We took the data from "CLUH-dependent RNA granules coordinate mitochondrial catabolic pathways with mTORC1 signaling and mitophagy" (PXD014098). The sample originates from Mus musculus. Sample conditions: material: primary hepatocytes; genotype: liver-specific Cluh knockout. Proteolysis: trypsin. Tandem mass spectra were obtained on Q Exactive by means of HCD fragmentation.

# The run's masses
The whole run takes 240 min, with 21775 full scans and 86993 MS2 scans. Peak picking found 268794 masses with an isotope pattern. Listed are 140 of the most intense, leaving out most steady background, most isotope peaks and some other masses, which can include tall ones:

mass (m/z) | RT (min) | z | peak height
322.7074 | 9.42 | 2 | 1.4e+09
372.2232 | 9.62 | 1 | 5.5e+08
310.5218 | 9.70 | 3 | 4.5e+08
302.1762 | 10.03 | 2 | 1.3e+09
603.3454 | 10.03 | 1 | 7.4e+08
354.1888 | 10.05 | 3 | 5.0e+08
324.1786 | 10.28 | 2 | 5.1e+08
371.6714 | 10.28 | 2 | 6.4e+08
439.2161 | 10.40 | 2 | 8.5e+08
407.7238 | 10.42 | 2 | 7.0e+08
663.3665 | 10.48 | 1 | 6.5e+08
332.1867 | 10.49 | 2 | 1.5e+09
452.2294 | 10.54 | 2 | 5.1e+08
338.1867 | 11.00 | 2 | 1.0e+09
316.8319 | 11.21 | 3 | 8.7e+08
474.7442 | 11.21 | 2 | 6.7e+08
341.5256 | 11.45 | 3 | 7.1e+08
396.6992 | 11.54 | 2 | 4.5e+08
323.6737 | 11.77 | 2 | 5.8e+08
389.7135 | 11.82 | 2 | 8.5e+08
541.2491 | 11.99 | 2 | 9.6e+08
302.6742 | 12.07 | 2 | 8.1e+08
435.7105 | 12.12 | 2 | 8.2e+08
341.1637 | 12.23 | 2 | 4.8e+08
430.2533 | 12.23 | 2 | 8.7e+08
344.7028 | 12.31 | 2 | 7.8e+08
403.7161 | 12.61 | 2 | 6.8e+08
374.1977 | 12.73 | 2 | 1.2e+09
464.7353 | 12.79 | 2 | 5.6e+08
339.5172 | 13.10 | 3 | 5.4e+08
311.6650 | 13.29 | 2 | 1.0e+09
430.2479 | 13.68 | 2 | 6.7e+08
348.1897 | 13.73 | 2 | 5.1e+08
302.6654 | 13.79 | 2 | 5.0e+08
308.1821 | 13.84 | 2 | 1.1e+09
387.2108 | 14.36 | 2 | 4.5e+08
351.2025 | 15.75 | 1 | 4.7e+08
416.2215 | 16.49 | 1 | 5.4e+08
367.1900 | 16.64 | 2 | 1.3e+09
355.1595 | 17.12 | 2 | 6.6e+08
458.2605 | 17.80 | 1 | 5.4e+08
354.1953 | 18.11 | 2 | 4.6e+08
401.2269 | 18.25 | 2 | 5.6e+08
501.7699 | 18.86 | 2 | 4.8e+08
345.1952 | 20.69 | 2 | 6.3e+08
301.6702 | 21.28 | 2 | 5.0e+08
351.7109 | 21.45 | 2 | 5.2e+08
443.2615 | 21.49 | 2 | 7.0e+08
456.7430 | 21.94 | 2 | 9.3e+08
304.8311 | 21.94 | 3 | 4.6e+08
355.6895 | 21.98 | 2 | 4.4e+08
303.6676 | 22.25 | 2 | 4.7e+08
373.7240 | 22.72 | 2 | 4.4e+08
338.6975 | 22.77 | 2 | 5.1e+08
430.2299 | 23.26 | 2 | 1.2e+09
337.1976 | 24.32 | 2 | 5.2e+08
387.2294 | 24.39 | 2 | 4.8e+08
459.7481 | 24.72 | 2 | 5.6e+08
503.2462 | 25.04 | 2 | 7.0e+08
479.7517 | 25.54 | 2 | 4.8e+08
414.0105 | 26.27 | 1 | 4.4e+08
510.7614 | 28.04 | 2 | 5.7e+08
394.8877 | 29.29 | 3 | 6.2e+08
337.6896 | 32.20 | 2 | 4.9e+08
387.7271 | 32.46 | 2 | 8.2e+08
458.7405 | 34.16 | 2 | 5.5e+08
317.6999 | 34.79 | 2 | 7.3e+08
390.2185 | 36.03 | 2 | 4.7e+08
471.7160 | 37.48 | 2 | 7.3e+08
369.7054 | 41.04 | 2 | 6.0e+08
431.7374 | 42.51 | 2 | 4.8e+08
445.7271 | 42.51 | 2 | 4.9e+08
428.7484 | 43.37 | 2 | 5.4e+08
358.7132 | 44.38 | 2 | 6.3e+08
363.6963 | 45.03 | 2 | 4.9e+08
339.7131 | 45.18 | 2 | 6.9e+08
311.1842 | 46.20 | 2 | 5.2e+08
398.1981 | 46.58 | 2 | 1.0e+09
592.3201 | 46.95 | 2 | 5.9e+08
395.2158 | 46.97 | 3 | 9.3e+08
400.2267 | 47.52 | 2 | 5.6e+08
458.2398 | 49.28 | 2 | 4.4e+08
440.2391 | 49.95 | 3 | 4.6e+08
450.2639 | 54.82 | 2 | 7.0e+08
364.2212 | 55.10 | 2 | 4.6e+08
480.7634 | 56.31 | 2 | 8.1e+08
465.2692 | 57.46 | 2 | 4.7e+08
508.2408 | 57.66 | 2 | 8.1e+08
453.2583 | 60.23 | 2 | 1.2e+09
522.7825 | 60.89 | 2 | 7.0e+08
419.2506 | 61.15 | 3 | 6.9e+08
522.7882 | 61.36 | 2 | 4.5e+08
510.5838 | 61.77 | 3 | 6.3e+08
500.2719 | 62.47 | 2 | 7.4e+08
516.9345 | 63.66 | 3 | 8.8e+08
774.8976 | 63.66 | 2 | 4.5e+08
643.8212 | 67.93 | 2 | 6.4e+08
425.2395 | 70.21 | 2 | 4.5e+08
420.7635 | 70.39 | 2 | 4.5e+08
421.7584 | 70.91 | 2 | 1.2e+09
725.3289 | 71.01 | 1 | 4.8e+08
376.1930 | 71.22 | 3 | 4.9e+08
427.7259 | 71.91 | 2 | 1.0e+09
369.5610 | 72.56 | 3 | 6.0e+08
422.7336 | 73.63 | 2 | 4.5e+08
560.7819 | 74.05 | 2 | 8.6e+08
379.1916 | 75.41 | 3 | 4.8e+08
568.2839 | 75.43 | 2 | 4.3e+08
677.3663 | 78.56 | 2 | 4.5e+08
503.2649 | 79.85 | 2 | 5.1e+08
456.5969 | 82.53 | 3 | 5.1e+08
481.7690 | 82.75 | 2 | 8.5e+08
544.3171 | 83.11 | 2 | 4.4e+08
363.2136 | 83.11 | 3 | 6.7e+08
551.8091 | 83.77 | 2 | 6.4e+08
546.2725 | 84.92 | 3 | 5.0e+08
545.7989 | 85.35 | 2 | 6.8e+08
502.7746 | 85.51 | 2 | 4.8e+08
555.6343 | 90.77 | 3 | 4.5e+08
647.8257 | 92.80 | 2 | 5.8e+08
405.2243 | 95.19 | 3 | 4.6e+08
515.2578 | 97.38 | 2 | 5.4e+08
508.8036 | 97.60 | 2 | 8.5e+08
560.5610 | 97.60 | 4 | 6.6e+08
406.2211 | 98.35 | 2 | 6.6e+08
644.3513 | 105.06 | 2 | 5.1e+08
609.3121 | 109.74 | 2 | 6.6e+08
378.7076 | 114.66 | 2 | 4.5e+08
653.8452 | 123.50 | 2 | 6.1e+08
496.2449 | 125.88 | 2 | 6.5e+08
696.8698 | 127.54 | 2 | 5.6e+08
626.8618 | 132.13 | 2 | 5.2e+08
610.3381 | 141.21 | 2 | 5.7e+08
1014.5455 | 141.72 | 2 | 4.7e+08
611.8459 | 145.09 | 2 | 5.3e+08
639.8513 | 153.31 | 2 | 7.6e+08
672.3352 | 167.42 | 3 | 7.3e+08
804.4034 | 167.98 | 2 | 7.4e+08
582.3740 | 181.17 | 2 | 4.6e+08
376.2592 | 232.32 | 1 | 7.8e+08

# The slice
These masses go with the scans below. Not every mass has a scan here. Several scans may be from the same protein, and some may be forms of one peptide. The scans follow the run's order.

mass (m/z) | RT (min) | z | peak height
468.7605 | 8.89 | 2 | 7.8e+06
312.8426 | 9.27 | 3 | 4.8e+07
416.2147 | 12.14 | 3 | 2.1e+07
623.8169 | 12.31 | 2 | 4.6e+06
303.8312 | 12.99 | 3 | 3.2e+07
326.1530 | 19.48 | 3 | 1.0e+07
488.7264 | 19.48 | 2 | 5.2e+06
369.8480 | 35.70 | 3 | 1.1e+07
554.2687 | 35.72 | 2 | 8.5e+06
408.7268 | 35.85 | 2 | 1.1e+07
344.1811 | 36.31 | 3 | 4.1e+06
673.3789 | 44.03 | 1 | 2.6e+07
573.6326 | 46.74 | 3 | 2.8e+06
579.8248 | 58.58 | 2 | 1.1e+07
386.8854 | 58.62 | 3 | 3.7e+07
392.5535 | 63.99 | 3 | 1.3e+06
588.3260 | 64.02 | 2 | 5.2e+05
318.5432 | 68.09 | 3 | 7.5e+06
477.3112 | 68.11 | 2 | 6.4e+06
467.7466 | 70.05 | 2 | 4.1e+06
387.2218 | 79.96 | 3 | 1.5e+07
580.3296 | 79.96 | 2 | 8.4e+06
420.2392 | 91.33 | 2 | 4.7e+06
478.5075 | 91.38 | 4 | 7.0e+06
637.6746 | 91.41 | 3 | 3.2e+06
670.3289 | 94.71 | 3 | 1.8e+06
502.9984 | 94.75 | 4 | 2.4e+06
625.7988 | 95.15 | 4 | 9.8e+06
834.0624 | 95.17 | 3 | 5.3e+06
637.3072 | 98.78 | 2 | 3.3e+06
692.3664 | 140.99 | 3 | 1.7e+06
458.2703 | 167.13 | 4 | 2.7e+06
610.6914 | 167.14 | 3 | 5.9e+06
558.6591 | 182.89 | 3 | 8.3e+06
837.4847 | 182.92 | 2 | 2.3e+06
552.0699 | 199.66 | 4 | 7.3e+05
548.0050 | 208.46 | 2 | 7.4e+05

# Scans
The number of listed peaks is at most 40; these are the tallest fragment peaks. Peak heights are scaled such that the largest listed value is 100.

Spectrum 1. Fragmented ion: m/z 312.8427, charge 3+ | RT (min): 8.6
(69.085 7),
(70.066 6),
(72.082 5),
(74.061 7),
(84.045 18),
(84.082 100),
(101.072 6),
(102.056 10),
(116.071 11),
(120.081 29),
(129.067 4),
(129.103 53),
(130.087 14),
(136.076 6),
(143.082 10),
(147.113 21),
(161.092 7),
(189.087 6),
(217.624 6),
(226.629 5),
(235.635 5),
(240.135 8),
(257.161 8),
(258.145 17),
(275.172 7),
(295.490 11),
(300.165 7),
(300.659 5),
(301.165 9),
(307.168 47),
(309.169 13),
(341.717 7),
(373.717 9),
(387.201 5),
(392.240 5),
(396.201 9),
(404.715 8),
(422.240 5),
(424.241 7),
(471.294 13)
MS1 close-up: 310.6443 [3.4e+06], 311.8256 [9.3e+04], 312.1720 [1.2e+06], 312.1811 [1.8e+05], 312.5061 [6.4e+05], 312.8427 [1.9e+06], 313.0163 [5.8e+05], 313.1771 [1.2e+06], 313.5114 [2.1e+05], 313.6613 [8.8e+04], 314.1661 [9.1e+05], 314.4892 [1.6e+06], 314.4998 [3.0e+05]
Best hit: KKEEFQK, 0.70
Fragment ions: y1 at 147.113, y1²⁺ at 74.061, y2 at 275.172, y3 at 422.240, y6²⁺ at 404.715, b2²⁺ at 129.103, b4²⁺ at 258.145, y1-NH3 at 130.087, y2-H2O at 257.161, y6-NH3²⁺ at 396.201, b6-NH3²⁺ at 387.201, p-NH3³⁺ at 307.168, imm E-H2O at 84.045, imm K-NH3 at 84.082, imm Q at 101.072, imm E at 102.056, imm F at 120.081

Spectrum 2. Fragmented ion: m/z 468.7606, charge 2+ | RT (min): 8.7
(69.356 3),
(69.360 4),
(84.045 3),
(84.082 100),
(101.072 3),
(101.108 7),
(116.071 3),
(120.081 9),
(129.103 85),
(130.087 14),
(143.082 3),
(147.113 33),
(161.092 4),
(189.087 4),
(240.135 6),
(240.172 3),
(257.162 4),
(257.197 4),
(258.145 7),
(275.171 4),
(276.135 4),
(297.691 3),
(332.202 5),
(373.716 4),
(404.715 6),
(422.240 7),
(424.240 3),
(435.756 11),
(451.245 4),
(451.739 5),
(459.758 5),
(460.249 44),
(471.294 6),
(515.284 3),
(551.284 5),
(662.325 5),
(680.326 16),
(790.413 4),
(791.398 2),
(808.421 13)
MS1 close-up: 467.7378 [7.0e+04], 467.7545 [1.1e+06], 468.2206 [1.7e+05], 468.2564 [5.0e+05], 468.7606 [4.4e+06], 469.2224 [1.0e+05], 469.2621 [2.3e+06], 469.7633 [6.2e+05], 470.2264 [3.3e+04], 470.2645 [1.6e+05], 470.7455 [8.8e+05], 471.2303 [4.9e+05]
Best hit: KKEEFQK, 0.90
Fragment ions: y1 at 147.113, y2 at 275.171, y3 at 422.240, y4 at 551.284, y5 at 680.326, y6 at 808.421, y6²⁺ at 404.715, b2 at 257.197, b4 at 515.284, b4²⁺ at 258.145, b6 at 790.413, y1-H2O at 129.103, y1-NH3 at 130.087, y2-H2O at 257.162, y6-NH3 at 791.398, b2-NH3 at 240.172, a1 at 101.108, p-H2O²⁺ at 459.758, p-NH3²⁺ at 460.249, int(FQ) at 276.135, imm E-H2O at 84.045, imm K-NH3 at 84.082, imm Q at 101.072, imm F at 120.081

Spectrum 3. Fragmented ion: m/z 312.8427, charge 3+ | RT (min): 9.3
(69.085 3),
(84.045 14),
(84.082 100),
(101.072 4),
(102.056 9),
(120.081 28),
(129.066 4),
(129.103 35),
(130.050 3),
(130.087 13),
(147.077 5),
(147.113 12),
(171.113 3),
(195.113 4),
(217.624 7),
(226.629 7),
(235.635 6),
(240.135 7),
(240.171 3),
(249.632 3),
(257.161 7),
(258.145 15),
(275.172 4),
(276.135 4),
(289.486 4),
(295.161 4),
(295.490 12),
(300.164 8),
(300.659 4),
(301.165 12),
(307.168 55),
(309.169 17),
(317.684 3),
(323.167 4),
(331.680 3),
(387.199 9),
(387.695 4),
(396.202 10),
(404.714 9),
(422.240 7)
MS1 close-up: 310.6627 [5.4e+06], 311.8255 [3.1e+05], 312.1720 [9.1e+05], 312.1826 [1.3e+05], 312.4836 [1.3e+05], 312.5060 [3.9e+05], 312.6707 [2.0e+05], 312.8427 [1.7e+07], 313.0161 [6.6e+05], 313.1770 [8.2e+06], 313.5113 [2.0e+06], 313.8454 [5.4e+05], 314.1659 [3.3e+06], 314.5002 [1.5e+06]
Same neutral mass as scan 2, in a different charge state. Recurring here: that scan's b4²⁺, y1, y2, y3 and y6²⁺.
Best hit: KKEEFQK, 0.80
Fragment ions: y1 at 147.113, y2 at 275.172, y3 at 422.240, y6²⁺ at 404.714, b2²⁺ at 129.103, b4²⁺ at 258.145, b5²⁺ at 331.680, y1-NH3 at 130.087, y2-H2O at 257.161, y6-NH3²⁺ at 396.202, b2-NH3 at 240.171, b4-NH3²⁺ at 249.632, b5-NH3²⁺ at 323.167, b6-NH3²⁺ at 387.199, p-NH3³⁺ at 307.168, int(FQ) at 276.135, imm E-H2O at 84.045, imm K-NH3 at 84.082, imm Q at 101.072, imm E at 102.056, imm F at 120.081

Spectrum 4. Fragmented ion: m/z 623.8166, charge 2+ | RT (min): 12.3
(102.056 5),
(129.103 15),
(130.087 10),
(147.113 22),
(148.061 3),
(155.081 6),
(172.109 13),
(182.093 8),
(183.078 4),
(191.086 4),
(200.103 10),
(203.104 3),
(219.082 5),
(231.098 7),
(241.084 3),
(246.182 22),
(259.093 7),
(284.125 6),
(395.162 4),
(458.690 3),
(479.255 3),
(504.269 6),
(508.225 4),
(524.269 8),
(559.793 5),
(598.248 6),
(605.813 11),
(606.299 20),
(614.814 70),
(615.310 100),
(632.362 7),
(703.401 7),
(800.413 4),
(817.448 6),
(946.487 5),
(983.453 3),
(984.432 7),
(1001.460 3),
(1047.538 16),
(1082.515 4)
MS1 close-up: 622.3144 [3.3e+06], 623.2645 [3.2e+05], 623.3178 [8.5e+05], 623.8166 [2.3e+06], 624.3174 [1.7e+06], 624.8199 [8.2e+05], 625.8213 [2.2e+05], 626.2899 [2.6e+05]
Best hit: QATENAKEEVK, 0.99
Fragment ions: y1 at 147.113, y2 at 246.182, y4 at 504.269, y5 at 632.362, y6 at 703.401, y7 at 817.448, y8 at 946.487, y9 at 1047.538, y9²⁺ at 524.269, y10²⁺ at 559.793, b2 at 200.103, b9 at 1001.460, y1-H2O at 129.103, y1-NH3 at 130.087, y7-NH3 at 800.413, b2-H2O at 182.093, b2-NH3 at 183.078, b3-NH3 at 284.125, b6-NH3 at 598.248, b9-H2O at 983.453, b9-NH3 at 984.432, b10-H2O at 1082.515, a2 at 172.109, p-H2O²⁺ at 614.814, p-NH3²⁺ at 615.310, int(TE-CO) at 203.104, int(TE) at 231.098, int(EE-H2O) at 241.084, int(EE) at 259.093, imm E at 102.056

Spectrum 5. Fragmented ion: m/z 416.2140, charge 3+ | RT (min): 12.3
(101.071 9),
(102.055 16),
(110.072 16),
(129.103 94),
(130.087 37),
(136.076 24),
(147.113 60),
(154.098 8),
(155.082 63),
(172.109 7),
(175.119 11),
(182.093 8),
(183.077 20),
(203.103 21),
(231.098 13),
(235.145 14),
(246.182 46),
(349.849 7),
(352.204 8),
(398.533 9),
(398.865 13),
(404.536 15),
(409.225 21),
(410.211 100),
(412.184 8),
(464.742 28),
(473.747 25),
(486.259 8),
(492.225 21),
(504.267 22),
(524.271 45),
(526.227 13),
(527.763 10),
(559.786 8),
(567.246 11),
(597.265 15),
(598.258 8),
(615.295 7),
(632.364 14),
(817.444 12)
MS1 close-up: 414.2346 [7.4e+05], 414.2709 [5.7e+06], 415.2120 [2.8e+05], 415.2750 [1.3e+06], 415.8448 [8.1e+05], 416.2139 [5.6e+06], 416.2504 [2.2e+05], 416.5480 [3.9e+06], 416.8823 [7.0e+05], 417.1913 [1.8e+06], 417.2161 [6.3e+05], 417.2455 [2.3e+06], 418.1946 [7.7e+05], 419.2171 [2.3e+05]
Same neutral mass as scan 4, at another charge and at about the same time. Recurring here: scan 4's y1, y2, y4, y5, y7, y9²⁺ and y10²⁺.
Best hit: QATENAKEEVK, 0.99
Fragment ions: y1 at 147.113, y2 at 246.182, y4 at 504.267, y5 at 632.364, y6²⁺ at 352.204, y7 at 817.444, y7²⁺ at 409.225, y8²⁺ at 473.747, y9²⁺ at 524.271, y9³⁺ at 349.849, y10²⁺ at 559.786, y1-H2O at 129.103, y1-NH3 at 130.087, y4-H2O at 486.259, y8-H2O²⁺ at 464.742, b2-H2O at 182.093, b2-NH3 at 183.077, b4-H2O at 412.184, b5-H2O at 526.227, b6-H2O at 597.265, b9-H2O²⁺ at 492.225, a1 at 101.071, a2 at 172.109, p-H2O³⁺ at 410.211, int(TE-CO) at 203.103, int(TE) at 231.098, imm E at 102.055

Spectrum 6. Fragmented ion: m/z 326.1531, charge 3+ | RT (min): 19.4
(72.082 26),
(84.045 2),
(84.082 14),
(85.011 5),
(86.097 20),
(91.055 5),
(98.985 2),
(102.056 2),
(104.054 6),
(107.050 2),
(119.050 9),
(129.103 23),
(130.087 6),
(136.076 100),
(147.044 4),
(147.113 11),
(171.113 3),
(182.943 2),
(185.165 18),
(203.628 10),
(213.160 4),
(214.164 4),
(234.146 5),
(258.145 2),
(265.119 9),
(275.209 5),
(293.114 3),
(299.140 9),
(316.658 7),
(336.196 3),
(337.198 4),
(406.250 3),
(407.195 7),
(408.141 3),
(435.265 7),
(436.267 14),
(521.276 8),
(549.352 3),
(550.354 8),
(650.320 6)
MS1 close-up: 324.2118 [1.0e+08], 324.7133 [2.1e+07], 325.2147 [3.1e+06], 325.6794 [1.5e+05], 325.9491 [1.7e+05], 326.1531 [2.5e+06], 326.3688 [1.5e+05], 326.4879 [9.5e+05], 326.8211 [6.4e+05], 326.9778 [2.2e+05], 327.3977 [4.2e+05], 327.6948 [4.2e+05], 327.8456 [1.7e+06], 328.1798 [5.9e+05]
Best hit: YYEDMKK, 0.99
Fragment ions: y1 at 147.113, y2 at 275.209, y3 at 406.250, y3²⁺ at 203.628, y4 at 521.276, y5 at 650.320, y6²⁺ at 407.195, y1-H2O at 129.103, y1-NH3 at 130.087, y5-H2O²⁺ at 316.658, a2 at 299.140, int(YE-CO) at 265.119, int(YE) at 293.114, int(YED) at 408.141, imm E-H2O at 84.045, imm K-NH3 at 84.082, imm E at 102.056, imm M at 104.054, imm Y at 136.076

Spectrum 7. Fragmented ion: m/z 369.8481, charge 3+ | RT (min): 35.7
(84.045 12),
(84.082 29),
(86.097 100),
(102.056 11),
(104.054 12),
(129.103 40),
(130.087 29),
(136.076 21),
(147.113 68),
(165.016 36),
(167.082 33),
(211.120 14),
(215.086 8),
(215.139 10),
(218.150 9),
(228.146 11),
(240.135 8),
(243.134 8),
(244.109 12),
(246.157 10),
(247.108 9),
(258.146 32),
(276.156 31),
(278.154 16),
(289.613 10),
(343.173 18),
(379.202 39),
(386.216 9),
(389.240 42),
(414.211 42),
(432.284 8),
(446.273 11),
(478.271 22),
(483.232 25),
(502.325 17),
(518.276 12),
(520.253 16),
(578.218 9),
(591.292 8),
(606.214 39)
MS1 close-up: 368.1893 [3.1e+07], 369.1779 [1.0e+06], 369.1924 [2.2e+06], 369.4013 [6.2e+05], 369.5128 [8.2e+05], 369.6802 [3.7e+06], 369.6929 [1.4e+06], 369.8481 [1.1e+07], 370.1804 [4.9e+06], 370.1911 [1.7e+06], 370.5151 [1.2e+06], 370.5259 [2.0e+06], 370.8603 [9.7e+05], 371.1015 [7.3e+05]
Best hit: MTDEEILEK, 0.98
Fragment ions: y1 at 147.113, y2 at 276.156, y3 at 389.240, y4 at 502.325, b5 at 606.214, y1-H2O at 129.103, y1-NH3 at 130.087, y2-H2O at 258.146, b2-H2O at 215.086, a5 at 578.218, int(EI-CO) at 215.139, int(EI) at 243.134, imm E-H2O at 84.045, imm K-NH3 at 84.082, imm L/I at 86.097, imm E at 102.056, imm M at 104.054

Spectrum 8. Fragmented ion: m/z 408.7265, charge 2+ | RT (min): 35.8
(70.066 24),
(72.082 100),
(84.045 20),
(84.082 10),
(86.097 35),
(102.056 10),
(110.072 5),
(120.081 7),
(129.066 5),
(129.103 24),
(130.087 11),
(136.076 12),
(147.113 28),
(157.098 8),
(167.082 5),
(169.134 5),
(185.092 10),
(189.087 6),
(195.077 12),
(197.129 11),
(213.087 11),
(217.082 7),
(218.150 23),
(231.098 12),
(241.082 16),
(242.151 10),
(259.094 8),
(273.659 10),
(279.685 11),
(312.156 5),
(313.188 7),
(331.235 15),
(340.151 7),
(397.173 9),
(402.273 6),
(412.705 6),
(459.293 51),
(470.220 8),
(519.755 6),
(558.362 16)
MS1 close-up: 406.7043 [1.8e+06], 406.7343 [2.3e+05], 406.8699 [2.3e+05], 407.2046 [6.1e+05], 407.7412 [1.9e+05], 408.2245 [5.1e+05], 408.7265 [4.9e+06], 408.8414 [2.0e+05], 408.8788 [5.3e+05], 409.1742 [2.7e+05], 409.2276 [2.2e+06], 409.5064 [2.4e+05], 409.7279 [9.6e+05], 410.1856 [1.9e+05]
Best hit: EEVGALAK, 0.99
Fragment ions: y1 at 147.113, y2 at 218.150, y3 at 331.235, y4 at 402.273, y5 at 459.293, y6 at 558.362, y6²⁺ at 279.685, b2 at 259.094, y1-H2O at 129.103, y1-NH3 at 130.087, b2-H2O at 241.082, b3-H2O at 340.151, b4-H2O at 397.173, a1 at 102.056, a2 at 231.098, int(GA) at 129.066, int(VG) at 157.098, int(GAL) at 242.151, int(GALA) at 313.188, imm V at 72.082, imm E-H2O at 84.045, imm K-NH3 at 84.082, imm L/I at 86.097

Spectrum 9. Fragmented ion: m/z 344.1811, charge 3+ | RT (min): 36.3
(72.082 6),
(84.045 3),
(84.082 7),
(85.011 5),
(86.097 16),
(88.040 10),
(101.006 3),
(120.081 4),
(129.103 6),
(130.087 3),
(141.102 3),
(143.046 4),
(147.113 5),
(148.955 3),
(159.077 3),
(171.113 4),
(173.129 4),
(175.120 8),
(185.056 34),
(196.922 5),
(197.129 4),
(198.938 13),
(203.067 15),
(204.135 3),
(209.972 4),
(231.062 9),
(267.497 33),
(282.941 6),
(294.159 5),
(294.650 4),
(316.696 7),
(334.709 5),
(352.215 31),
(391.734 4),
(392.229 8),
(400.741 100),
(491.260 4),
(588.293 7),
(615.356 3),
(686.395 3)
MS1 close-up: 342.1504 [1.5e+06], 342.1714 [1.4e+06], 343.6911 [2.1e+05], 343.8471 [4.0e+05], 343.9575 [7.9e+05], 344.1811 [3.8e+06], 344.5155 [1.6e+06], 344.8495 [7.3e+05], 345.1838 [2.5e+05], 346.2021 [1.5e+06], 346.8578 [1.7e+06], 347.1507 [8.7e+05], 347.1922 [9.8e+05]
Best hit: DDPASRLTR, 0.99
Fragment ions: y1 at 175.120, y5²⁺ at 316.696, y6²⁺ at 352.215, y7²⁺ at 400.741, y7³⁺ at 267.497, b2 at 231.062, y5-NH3 at 615.356, y6-NH3 at 686.395, y7-H2O²⁺ at 391.734, y7-NH3²⁺ at 392.229, a1 at 88.040, a2 at 203.067, int(AS) at 159.077, imm L/I at 86.097

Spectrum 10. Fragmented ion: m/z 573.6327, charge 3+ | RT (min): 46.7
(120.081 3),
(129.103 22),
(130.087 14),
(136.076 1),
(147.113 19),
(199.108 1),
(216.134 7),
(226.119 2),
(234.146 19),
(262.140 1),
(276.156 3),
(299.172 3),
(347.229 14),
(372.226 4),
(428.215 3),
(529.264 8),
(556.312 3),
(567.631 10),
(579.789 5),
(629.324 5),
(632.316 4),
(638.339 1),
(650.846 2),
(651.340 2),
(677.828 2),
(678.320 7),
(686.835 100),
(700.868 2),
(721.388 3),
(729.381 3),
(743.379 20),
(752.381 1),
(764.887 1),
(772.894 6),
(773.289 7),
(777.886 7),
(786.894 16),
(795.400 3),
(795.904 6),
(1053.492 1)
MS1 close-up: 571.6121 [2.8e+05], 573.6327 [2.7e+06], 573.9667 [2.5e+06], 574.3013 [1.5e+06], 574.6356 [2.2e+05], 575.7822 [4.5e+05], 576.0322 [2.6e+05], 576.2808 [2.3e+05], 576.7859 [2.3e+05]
Best hit: RYPSQPRGDTVDLSK, 0.99
Fragment ions: y1 at 147.113, y2 at 234.146, y3 at 347.229, b5 at 632.316, b9²⁺ at 529.264, b10²⁺ at 579.789, b11²⁺ at 629.324, b12²⁺ at 686.835, b13²⁺ at 743.379, b14²⁺ at 786.894, y1-H2O at 129.103, y1-NH3 at 130.087, y2-H2O at 216.134, y14-H2O²⁺ at 772.894, b12-H2O²⁺ at 677.828, b12-NH3²⁺ at 678.320, b14-H2O²⁺ at 777.886, p-H2O³⁺ at 567.631, int(QP) at 226.119, imm Y at 136.076

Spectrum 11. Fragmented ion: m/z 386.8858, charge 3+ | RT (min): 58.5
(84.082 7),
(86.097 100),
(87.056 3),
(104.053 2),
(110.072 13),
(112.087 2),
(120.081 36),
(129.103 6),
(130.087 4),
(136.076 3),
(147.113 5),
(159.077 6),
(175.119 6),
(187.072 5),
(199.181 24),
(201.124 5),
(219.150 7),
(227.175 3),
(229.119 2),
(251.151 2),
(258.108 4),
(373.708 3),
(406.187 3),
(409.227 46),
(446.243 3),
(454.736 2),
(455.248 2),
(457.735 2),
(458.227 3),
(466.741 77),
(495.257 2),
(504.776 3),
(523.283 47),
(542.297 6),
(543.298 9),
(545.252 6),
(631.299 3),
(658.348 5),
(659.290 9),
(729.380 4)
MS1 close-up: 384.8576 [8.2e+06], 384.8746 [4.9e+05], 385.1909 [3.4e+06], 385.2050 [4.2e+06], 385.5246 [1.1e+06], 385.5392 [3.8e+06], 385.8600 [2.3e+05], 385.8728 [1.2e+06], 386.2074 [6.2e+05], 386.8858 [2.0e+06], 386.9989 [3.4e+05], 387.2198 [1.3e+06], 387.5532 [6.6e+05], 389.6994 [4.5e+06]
Best hit: IIDAALRAC[Carbamidomethyl]R, 0.99
Fragment ions: y1 at 175.119, y3 at 406.187, y6²⁺ at 373.708, y7²⁺ at 409.227, y8²⁺ at 466.741, y9²⁺ at 523.283, b2 at 227.175, y5-NH3 at 658.348, y6-NH3 at 729.380, y8-H2O²⁺ at 457.735, y8-NH3²⁺ at 458.227, a2 at 199.181, int(DA-CO) at 159.077, int(DA) at 187.072, int(ID-CO) at 201.124, int(ID) at 229.119, int(DAA) at 258.108, imm L/I at 86.097, imm R-NH3 at 112.087

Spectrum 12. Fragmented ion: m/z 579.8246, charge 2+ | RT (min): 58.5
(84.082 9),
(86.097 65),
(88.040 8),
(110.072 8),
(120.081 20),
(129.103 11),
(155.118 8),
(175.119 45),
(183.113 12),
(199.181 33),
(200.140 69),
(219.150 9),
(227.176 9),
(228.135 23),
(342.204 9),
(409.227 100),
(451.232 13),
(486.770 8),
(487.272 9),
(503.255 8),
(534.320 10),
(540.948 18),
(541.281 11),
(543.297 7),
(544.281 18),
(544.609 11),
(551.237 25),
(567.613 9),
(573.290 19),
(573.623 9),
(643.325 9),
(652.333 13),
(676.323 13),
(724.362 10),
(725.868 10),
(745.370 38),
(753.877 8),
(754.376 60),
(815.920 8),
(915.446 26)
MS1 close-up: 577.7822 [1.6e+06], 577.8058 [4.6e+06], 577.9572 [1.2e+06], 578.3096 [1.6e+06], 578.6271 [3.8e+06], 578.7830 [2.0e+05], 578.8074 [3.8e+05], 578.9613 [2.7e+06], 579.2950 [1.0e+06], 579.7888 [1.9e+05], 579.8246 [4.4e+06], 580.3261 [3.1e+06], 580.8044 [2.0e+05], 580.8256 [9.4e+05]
Same neutral mass as scan 11, at another charge and at about the same time. The peaks in common include scan 11's b2, y1 and y7²⁺.
Best hit: IIDAALRAC[Carbamidomethyl]R, 0.85
Fragment ions: y1 at 175.119, y7²⁺ at 409.227, b2 at 227.176, b3 at 342.204, y4-H2O at 544.281, y8-NH3 at 915.446, a2 at 199.181, imm L/I at 86.097, imm D at 88.040

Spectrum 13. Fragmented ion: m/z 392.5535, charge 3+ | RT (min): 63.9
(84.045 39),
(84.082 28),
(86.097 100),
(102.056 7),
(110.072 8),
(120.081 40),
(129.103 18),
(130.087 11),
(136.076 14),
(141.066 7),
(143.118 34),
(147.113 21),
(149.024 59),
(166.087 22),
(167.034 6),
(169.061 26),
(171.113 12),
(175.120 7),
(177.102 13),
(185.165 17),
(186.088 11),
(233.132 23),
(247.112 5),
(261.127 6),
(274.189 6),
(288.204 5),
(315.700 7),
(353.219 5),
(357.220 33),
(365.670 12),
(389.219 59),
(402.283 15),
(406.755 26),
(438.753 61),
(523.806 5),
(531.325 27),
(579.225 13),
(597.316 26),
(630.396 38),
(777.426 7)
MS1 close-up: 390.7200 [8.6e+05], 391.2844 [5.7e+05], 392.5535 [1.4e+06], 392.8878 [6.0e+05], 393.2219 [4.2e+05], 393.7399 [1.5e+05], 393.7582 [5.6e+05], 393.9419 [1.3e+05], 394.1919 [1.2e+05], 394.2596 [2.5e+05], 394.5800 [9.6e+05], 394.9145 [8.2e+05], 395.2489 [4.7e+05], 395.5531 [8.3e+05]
Best hit: EGLVM[Oxidation]VEVRK, 0.99
Fragment ions: y1 at 147.113, y3 at 402.283, y4 at 531.325, y5 at 630.396, y5²⁺ at 315.700, y6 at 777.426, y6²⁺ at 389.219, y7²⁺ at 438.753, y9²⁺ at 523.806, y1-H2O at 129.103, y1-NH3 at 130.087, y6-CH4SO²⁺ at 357.220, y7-CH4SO²⁺ at 406.755, b2-H2O at 169.061, a1 at 102.056, int(GL-CO) at 143.118, int(GL) at 171.113, int(VM[Oxidation]) at 247.112, imm E-H2O at 84.045, imm K-NH3 at 84.082, imm L/I at 86.097

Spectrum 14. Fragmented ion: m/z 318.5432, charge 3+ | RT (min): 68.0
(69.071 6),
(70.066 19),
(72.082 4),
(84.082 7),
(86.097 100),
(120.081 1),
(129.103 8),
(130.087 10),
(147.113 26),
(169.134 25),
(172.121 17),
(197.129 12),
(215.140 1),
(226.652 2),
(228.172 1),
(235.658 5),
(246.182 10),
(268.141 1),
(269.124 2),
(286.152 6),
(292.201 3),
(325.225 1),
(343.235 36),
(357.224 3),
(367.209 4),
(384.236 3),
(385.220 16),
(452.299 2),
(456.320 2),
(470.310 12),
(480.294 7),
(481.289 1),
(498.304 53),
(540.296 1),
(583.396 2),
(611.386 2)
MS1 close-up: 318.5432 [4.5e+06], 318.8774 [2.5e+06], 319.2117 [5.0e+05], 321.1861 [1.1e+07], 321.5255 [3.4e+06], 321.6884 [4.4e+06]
Best hit: ERVLIPVK, 0.99
Fragment ions: y1 at 147.113, y2 at 246.182, y3 at 343.235, y3²⁺ at 172.121, y4 at 456.320, b2 at 286.152, b3 at 385.220, b4 at 498.304, b5 at 611.386, y1-H2O at 129.103, y1-NH3 at 130.087, y2-H2O at 228.172, y3-H2O at 325.225, b2-H2O at 268.141, b2-NH3 at 269.124, b3-H2O at 367.209, b4-H2O at 480.294, a3 at 357.224, a4 at 470.310, a5 at 583.396, int(PV-CO) at 169.134, int(PV) at 197.129, imm P at 70.066, imm V at 72.082, imm K-NH3 at 84.082, imm L/I at 86.097

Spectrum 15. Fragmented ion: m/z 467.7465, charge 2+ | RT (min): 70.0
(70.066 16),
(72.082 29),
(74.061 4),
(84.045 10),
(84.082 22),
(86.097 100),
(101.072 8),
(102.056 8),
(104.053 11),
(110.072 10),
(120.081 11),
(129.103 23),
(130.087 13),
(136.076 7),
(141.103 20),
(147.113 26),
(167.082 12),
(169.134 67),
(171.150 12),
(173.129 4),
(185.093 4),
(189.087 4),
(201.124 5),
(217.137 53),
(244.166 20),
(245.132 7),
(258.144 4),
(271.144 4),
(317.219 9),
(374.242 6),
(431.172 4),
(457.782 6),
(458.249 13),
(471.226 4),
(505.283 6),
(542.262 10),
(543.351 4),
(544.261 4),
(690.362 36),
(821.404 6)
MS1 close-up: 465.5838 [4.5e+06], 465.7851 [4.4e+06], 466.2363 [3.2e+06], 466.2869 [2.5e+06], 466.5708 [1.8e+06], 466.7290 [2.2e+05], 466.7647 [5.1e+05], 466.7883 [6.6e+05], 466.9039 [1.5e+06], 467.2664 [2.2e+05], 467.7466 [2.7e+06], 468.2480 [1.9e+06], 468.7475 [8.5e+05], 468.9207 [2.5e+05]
Best hit: LMGQMNIK, 0.99
Fragment ions: y1 at 147.113, y3 at 374.242, y4 at 505.283, y6 at 690.362, y7 at 821.404, b2 at 245.132, y1-H2O at 129.103, y1-NH3 at 130.087, a2 at 217.137, int(GQMN) at 431.172, imm Q-NH3 at 84.045, imm K-NH3 at 84.082, imm L/I at 86.097, imm Q at 101.072, imm M at 104.053

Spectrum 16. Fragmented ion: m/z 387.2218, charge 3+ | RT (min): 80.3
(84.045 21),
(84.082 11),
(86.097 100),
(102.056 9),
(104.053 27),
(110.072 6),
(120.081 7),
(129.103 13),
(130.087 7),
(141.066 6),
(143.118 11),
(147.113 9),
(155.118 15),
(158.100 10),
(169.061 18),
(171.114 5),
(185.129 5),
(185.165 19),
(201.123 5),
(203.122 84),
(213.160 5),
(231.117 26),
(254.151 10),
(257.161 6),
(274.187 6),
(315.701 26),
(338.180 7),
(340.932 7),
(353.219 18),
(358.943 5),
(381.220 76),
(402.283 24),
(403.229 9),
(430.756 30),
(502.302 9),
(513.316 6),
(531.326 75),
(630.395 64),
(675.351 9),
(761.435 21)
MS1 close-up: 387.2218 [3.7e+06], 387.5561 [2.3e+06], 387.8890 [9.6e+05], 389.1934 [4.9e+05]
Compared with scan 13, this peptide measures about 16.00 Da lighter. The peaks in common include scan 13's y1, y3, y4, y5 and y5²⁺. Shifted by that mass, divided by the ion's charge: that scan's y6 to 761.435, y6²⁺ to 381.220, y7²⁺ to 430.756.
Best hit: EGLVMVEVRK, 0.99
Fragment ions: y1 at 147.113, y3 at 402.283, y4 at 531.326, y5 at 630.395, y5²⁺ at 315.701, y6 at 761.435, y6²⁺ at 381.220, y7²⁺ at 430.756, y1-H2O at 129.103, y1-NH3 at 130.087, y4-H2O at 513.316, y4-H2O²⁺ at 257.161, b2-H2O at 169.061, a1 at 102.056, int(GL-CO) at 143.118, int(GL) at 171.114, int(LV-CO) at 185.165, int(VM-CO) at 203.122, int(LV) at 213.160, int(VM) at 231.117, imm E-H2O at 84.045, imm K-NH3 at 84.082, imm L/I at 86.097, imm M at 104.053

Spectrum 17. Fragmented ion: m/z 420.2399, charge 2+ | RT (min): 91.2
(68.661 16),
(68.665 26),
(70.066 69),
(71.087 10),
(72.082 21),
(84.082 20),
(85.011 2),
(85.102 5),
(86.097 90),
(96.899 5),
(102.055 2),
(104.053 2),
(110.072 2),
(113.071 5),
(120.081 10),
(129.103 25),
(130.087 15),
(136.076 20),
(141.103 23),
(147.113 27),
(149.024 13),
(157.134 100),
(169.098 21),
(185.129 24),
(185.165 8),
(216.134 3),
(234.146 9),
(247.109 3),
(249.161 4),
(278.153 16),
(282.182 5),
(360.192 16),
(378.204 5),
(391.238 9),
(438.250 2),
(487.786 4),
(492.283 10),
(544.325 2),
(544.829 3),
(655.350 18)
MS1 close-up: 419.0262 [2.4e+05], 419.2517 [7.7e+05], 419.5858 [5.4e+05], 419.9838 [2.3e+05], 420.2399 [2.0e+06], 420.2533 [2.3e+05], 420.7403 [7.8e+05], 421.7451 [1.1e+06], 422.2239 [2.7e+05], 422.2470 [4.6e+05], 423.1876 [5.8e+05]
Best hit: ALYTLMK, 0.99
Fragment ions: y1 at 147.113, y2 at 278.153, y3 at 391.238, y4 at 492.283, y5 at 655.350, b2 at 185.129, y1-H2O at 129.103, y1-NH3 at 130.087, a2 at 157.134, int(LYT-H2O) at 360.192, int(LYT) at 378.204, imm K-NH3 at 84.082, imm L/I at 86.097, imm M at 104.053, imm Y at 136.076

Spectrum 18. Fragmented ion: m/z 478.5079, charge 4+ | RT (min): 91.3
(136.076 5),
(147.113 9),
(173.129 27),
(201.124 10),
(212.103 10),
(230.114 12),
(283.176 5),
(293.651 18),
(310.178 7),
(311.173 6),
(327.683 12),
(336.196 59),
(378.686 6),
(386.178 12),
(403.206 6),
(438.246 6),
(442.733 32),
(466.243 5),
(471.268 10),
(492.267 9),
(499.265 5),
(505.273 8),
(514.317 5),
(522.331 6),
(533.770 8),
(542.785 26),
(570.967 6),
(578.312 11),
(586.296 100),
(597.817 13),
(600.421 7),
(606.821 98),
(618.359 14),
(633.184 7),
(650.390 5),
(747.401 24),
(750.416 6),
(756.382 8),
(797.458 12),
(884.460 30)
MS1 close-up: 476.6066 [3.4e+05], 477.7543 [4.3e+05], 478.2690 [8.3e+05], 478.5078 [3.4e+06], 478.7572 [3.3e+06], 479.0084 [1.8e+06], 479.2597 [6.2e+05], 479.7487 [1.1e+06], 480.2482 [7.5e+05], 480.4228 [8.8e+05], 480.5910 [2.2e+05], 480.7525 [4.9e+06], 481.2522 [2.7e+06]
Best hit: SLRNDIGATVHELSRDK, 0.99
Fragment ions: y1 at 147.113, y4 at 505.273, y5 at 618.359, y6 at 747.401, y7 at 884.460, y7²⁺ at 442.733, y8²⁺ at 492.267, y10²⁺ at 578.312, y11²⁺ at 606.821, y15³⁺ at 570.967, b2 at 201.124, b4 at 471.268, b5 at 586.296, b5²⁺ at 293.651, y11-H2O²⁺ at 597.817, a2 at 173.129, int(GAT-H2O) at 212.103, int(GAT) at 230.114, int(RND) at 386.178, int(LRND) at 499.265

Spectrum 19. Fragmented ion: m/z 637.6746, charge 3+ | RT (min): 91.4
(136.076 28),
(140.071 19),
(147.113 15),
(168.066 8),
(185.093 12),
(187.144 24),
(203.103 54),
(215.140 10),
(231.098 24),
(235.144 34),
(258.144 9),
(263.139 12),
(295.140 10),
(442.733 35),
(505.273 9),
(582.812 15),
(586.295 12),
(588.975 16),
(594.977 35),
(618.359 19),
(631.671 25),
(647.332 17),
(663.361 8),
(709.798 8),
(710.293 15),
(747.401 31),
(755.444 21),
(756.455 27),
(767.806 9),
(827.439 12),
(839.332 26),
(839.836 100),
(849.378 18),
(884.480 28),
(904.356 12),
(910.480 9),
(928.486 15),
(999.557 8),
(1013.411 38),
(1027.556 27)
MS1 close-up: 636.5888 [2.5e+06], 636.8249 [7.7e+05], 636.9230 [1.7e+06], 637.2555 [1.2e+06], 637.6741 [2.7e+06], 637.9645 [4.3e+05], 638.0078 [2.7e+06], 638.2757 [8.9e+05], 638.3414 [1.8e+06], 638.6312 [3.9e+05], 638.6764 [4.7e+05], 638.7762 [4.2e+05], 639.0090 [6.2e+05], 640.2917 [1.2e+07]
Same neutral mass as scan 18, in a different charge state and at about the same time. The peaks in common include scan 18's b5, y1, y4, y5, y6 and y7²⁺.
Best hit: SLRNDIGATVHELSRDK, 0.99
Fragment ions: y1 at 147.113, y4 at 505.273, y5 at 618.359, y6 at 747.401, y7²⁺ at 442.733, y12²⁺ at 663.361, b5 at 586.295, b8 at 827.439, b9 at 928.486, b10 at 1027.556, b11²⁺ at 582.812, b12²⁺ at 647.332, b9-H2O at 910.480, a10 at 999.557, p-H2O³⁺ at 631.671

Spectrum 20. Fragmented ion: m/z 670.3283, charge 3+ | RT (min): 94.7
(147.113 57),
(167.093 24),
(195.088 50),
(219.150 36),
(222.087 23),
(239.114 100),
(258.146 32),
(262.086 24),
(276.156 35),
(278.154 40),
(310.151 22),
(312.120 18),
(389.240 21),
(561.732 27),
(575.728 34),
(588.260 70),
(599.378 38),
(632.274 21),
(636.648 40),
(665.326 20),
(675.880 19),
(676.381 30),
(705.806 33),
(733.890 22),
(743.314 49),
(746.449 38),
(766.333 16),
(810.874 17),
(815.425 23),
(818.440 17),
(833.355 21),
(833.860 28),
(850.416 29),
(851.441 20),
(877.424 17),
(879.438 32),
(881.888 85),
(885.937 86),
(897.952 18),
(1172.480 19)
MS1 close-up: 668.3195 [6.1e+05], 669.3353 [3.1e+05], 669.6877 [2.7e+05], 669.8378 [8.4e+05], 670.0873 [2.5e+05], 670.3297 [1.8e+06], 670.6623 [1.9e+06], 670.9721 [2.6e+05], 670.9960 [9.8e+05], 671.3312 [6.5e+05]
Best hit: THAC[Carbamidomethyl]YEHNHIFPLLEK, 0.99
Fragment ions: y1 at 147.113, y2 at 276.156, y3 at 389.240, y5 at 599.378, y6 at 746.449, y13²⁺ at 850.416, y14²⁺ at 885.937, y15³⁺ at 636.648, b2 at 239.114, b3 at 310.151, b9²⁺ at 575.728, b10²⁺ at 632.274, b11²⁺ at 705.806, b13²⁺ at 810.874, y2-H2O at 258.146, y14-NH3²⁺ at 877.424

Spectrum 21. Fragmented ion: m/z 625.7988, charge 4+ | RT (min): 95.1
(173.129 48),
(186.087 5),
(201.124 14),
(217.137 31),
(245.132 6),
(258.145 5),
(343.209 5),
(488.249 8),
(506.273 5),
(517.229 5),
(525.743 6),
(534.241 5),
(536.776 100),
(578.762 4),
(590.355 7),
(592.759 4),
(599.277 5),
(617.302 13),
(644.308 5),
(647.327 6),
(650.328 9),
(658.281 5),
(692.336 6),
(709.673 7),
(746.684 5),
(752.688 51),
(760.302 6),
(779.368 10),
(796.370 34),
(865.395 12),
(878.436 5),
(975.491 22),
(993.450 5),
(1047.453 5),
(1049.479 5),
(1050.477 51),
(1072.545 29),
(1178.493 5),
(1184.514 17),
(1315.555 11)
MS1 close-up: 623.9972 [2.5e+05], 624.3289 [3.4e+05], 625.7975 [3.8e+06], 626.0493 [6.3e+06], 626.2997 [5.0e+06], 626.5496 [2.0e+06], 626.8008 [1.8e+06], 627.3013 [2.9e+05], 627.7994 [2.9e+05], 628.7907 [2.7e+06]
Best hit: LMENMRNDISSHPPVEGSYAPR, 0.99
Fragment ions: y3 at 343.209, y4 at 506.273, y6 at 650.328, y7 at 779.368, y8 at 878.436, y9 at 975.491, y9²⁺ at 488.249, y10 at 1072.545, y10²⁺ at 536.776, y13²⁺ at 692.336, y19³⁺ at 709.673, y20³⁺ at 752.688, y21³⁺ at 796.370, b2 at 245.132, a2 at 217.137, int(IS-CO) at 173.129, int(IS) at 201.124

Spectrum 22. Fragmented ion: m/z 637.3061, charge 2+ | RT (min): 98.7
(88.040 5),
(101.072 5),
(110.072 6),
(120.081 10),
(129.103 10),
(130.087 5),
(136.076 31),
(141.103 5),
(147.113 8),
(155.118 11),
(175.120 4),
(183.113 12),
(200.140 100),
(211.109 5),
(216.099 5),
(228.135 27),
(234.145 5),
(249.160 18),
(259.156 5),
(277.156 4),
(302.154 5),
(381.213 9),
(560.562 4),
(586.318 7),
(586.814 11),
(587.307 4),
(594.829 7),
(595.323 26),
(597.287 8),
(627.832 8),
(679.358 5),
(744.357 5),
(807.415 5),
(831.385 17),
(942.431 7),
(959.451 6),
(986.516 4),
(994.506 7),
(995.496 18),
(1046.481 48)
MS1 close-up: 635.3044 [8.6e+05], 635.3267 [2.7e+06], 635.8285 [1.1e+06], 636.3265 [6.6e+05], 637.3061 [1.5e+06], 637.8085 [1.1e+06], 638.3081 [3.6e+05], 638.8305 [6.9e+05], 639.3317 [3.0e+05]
Best hit: KAFNSETDSFK, 0.90
Fragment ions: y1 at 147.113, y3 at 381.213, y5 at 597.287, b2 at 200.140, y1-H2O at 129.103, y1-NH3 at 130.087, y2-NH3 at 277.156, b2-NH3 at 183.113, imm D at 88.040, imm F at 120.081

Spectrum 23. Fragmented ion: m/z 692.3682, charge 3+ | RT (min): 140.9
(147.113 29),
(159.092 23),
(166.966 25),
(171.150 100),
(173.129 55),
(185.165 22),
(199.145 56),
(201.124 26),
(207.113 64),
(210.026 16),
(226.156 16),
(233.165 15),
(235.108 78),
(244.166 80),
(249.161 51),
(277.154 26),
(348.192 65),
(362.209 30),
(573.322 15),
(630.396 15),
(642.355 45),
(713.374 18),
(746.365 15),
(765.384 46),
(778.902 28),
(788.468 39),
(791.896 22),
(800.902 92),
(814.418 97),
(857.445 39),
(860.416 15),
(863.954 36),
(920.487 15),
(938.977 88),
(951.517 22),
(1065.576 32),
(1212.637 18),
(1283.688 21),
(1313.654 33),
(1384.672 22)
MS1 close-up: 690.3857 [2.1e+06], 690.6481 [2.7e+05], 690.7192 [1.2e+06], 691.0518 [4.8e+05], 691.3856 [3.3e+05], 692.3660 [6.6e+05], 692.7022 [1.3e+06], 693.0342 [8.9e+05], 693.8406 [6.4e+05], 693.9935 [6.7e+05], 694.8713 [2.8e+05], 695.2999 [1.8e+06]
Best hit: VVYLASETFNYSAIDRVK, 0.99
Fragment ions: y1 at 147.113, y5 at 630.396, y7 at 788.468, y8 at 951.517, y9 at 1065.576, y10 at 1212.637, y13²⁺ at 765.384, y14²⁺ at 800.902, y15²⁺ at 857.445, y16²⁺ at 938.977, b2 at 199.145, b3 at 362.209, y14-H2O²⁺ at 791.896, a2 at 171.150, int(YL-CO) at 249.161, int(YL) at 277.154, int(YLA) at 348.192

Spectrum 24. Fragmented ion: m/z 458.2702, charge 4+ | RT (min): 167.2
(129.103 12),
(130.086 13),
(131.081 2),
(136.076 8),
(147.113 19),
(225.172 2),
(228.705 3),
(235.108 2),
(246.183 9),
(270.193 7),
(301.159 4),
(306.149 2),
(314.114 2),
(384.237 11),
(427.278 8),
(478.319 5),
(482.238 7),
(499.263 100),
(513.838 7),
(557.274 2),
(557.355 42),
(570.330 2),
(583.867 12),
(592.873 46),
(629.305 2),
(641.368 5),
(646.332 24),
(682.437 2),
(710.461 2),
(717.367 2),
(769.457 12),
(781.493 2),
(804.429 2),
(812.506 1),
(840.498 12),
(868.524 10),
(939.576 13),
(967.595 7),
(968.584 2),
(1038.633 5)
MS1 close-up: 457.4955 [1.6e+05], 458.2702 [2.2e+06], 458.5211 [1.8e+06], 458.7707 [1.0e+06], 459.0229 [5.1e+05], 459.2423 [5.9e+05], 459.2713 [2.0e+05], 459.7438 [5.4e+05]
Best hit: RLNDFASAVRILEVVK, 0.99
Fragment ions: y1 at 147.113, y2 at 246.183, y8²⁺ at 478.319, y9²⁺ at 513.838, y10²⁺ at 557.355, y11²⁺ at 592.873, b2 at 270.193, b3 at 384.237, b4 at 499.263, b5 at 646.332, b6 at 717.367, y1-H2O at 129.103, y1-NH3 at 130.086, y11-H2O²⁺ at 583.867, b4-NH3 at 482.238, b5-NH3 at 629.305

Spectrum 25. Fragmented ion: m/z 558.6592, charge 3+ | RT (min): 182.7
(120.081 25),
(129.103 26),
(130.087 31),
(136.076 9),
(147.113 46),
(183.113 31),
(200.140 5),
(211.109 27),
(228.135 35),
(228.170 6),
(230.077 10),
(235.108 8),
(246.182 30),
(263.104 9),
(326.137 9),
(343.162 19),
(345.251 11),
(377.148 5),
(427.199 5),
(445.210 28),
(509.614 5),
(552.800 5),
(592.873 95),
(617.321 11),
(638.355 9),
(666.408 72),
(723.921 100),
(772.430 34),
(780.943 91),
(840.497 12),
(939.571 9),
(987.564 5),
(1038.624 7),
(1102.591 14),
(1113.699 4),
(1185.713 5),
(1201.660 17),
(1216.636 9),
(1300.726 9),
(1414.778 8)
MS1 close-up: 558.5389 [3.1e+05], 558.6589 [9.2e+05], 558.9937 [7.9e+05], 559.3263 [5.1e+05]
Compared with scan 24, this peptide measures about 156.10 Da lighter. Recurring here: scan 24's y1, y2 and y11²⁺. Moved by the same mass: that scan's b3 to 228.135 (b2 here), b4 to 343.162 (b3 here).
Best hit: LNDFASAVRILEVVK, 0.99
Fragment ions: y1 at 147.113, y2 at 246.182, y3 at 345.251, y10 at 1113.699, y11²⁺ at 592.873, y12²⁺ at 666.408, y13²⁺ at 723.921, y14²⁺ at 780.943, b2 at 228.135, b3 at 343.162, y1-H2O at 129.103, y1-NH3 at 130.087, y2-H2O at 228.170, y14-NH3²⁺ at 772.430, b2-NH3 at 211.109, b3-NH3 at 326.137, a2 at 200.140, int(ND) at 230.077, int(DF-CO) at 235.108, int(DF) at 263.104, int(NDF) at 377.148, imm F at 120.081

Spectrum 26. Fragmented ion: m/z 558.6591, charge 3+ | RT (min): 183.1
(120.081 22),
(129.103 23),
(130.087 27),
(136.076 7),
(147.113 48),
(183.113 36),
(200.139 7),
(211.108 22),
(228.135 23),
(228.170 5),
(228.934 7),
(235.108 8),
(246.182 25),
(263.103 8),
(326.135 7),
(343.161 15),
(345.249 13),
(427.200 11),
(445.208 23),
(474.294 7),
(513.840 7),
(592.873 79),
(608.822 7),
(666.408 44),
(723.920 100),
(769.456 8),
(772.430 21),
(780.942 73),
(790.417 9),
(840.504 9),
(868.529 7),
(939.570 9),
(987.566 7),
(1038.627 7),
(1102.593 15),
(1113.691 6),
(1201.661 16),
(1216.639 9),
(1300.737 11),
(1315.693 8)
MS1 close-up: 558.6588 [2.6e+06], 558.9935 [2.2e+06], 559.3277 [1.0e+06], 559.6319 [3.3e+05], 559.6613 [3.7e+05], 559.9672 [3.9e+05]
The same precursor as scan 25 and at about the same time. Shared peaks include that scan's b3, y1, y2, y3, y11²⁺, y12²⁺, y13²⁺ and y14²⁺.
Best hit: LNDFASAVRILEVVK, 0.99
Fragment ions: y1 at 147.113, y2 at 246.182, y3 at 345.249, y4 at 474.294, y9²⁺ at 513.840, y11²⁺ at 592.873, y12²⁺ at 666.408, y13²⁺ at 723.920, y14²⁺ at 780.942, b2 at 228.135, b3 at 343.161, y1-H2O at 129.103, y1-NH3 at 130.087, y2-H2O at 228.170, y14-NH3²⁺ at 772.430, b2-NH3 at 211.108, b3-NH3 at 326.135, a2 at 200.139, int(DF-CO) at 235.108, int(DF) at 263.103, imm F at 120.081

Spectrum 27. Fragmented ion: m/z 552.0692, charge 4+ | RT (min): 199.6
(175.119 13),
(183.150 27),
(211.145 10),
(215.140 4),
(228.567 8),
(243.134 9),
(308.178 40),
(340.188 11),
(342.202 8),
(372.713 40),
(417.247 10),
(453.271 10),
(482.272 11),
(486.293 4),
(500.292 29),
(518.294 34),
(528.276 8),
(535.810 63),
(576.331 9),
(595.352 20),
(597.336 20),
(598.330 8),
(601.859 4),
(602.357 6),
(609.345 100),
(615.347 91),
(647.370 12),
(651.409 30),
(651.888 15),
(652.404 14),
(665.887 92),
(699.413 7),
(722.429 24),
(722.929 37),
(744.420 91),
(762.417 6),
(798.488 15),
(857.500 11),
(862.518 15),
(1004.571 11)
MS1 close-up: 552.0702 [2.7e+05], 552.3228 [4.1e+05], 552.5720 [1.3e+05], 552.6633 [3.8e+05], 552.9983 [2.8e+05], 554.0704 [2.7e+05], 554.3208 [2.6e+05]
Best hit: RVPELPVAHAFLLFPTIER, 0.99
Fragment ions: y1 at 175.119, y3 at 417.247, y4 at 518.294, y5 at 615.347, y5²⁺ at 308.178, y6 at 762.417, b4 at 482.272, b5 at 595.352, b8 at 862.518, b9²⁺ at 500.292, b10²⁺ at 535.810, b11²⁺ at 609.345, b12²⁺ at 665.887, b13²⁺ at 722.429, y5-H2O at 597.336, int(LP-CO) at 183.150, int(LP) at 211.145, int(TI) at 215.140, int(EL) at 243.134, int(PEL) at 340.188, b13²⁺ 13C at 722.929

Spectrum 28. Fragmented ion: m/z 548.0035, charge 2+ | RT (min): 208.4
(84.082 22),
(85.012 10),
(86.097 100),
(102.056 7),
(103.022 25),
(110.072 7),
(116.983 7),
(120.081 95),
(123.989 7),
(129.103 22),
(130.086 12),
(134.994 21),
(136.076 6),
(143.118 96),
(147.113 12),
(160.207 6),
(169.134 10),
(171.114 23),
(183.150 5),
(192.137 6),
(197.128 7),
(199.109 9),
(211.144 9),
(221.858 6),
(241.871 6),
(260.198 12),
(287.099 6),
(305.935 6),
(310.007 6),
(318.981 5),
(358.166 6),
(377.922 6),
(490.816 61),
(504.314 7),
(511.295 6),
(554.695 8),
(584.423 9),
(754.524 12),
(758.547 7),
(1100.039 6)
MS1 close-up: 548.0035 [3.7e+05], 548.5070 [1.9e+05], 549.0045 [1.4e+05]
Best hit: none found

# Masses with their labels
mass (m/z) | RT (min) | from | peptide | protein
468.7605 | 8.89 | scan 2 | KKEEFQK | -
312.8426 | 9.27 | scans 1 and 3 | KKEEFQK (uncertain) | -
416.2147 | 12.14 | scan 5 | QATENAKEEVK | Eef1g
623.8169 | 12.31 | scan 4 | QATENAKEEVK | Eef1g
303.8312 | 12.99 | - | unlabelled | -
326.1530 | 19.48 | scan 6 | YYEDMKK | Ldah (or a close relative)
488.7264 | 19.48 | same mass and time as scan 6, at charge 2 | YYEDMKK | Ldah (or a close relative)
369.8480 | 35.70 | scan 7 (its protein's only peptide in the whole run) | MTDEEILEK | Pak3 (rests on one peptide)
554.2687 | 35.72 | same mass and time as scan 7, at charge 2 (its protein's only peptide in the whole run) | MTDEEILEK | Pak3 (rests on one peptide)
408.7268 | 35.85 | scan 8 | EEVGALAK | Pah
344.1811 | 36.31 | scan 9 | DDPASRLTR | Khdrbs1
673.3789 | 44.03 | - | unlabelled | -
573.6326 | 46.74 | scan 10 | RYPSQPRGDTVDLSK | Naglu
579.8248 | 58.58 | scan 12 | IIDAALRAC[Carbamidomethyl]R | Cox5a
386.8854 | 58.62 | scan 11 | IIDAALRAC[Carbamidomethyl]R | Cox5a
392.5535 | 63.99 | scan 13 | EGLVM[Oxidation]VEVRK | Snd1
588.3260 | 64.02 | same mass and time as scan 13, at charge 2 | EGLVM[Oxidation]VEVRK | Snd1
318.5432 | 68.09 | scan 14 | ERVLIPVK | Khdrbs1 (or a close relative)
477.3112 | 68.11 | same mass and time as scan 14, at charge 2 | ERVLIPVK | Khdrbs1 (or a close relative)
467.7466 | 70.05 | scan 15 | LMGQMNIK | Ldah
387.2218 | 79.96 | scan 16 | EGLVMVEVRK | Snd1
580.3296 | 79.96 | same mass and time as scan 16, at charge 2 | EGLVMVEVRK | Snd1
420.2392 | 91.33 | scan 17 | ALYTLMK | Ldah
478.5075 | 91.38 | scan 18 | SLRNDIGATVHELSRDK | Pah
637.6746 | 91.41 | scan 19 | SLRNDIGATVHELSRDK | Pah
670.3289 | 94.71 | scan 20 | THAC[Carbamidomethyl]YEHNHIFPLLEK | Pah
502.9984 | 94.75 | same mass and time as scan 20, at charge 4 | THAC[Carbamidomethyl]YEHNHIFPLLEK | Pah
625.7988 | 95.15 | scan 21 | LMENMRNDISSHPPVEGSYAPR | Snd1
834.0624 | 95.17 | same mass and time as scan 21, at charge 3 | LMENMRNDISSHPPVEGSYAPR | Snd1
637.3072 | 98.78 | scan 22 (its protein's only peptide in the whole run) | KAFNSETDSFK | Synrg (rests on one peptide)
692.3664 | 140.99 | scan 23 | VVYLASETFNYSAIDRVK | Pi4k2a
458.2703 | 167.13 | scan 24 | RLNDFASAVRILEVVK | Cox5a
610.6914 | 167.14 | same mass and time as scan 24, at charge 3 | RLNDFASAVRILEVVK | Cox5a
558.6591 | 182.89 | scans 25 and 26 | LNDFASAVRILEVVK | Cox5a
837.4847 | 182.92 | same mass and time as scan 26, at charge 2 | LNDFASAVRILEVVK | Cox5a
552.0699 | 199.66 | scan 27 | RVPELPVAHAFLLFPTIER | a variant or close relative of Ldah
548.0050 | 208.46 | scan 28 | unlabelled | -

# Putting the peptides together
- Scans 6, 15, 17 and 27: 4 peptides of Lipid droplet-associated hydrolase (Ldah, Q8BVA5) or of its close relatives.
- Scans 8, 18, 19 and 20: 3 peptides of Phenylalanine-4-hydroxylase (Pah, P16331). These scans cover residues 43-50, 97-113 and 200-215 of its 453 residues.
- Scans 9 and 14: 2 peptides of KH domain-containing, RNA-binding, signal transduction-associated protein 1 (Khdrbs1, Q60749). These scans cover residues 5-13 and 158-165 of its 443 residues. 1 of the peptides could also come from a close relative.
- Scans 11, 12, 24, 25 and 26: 3 peptides of Cytochrome c oxidase subunit 5A, mitochondrial (Cox5a, P12787). These scans cover residues 84-109 of its 146 residues.
- Scans 13, 16 and 21: 2 peptides of Staphylococcal nuclease domain-containing protein 1 (Snd1, Q78PY7). These scans cover residues 710-731 and 858-867 of its 910 residues.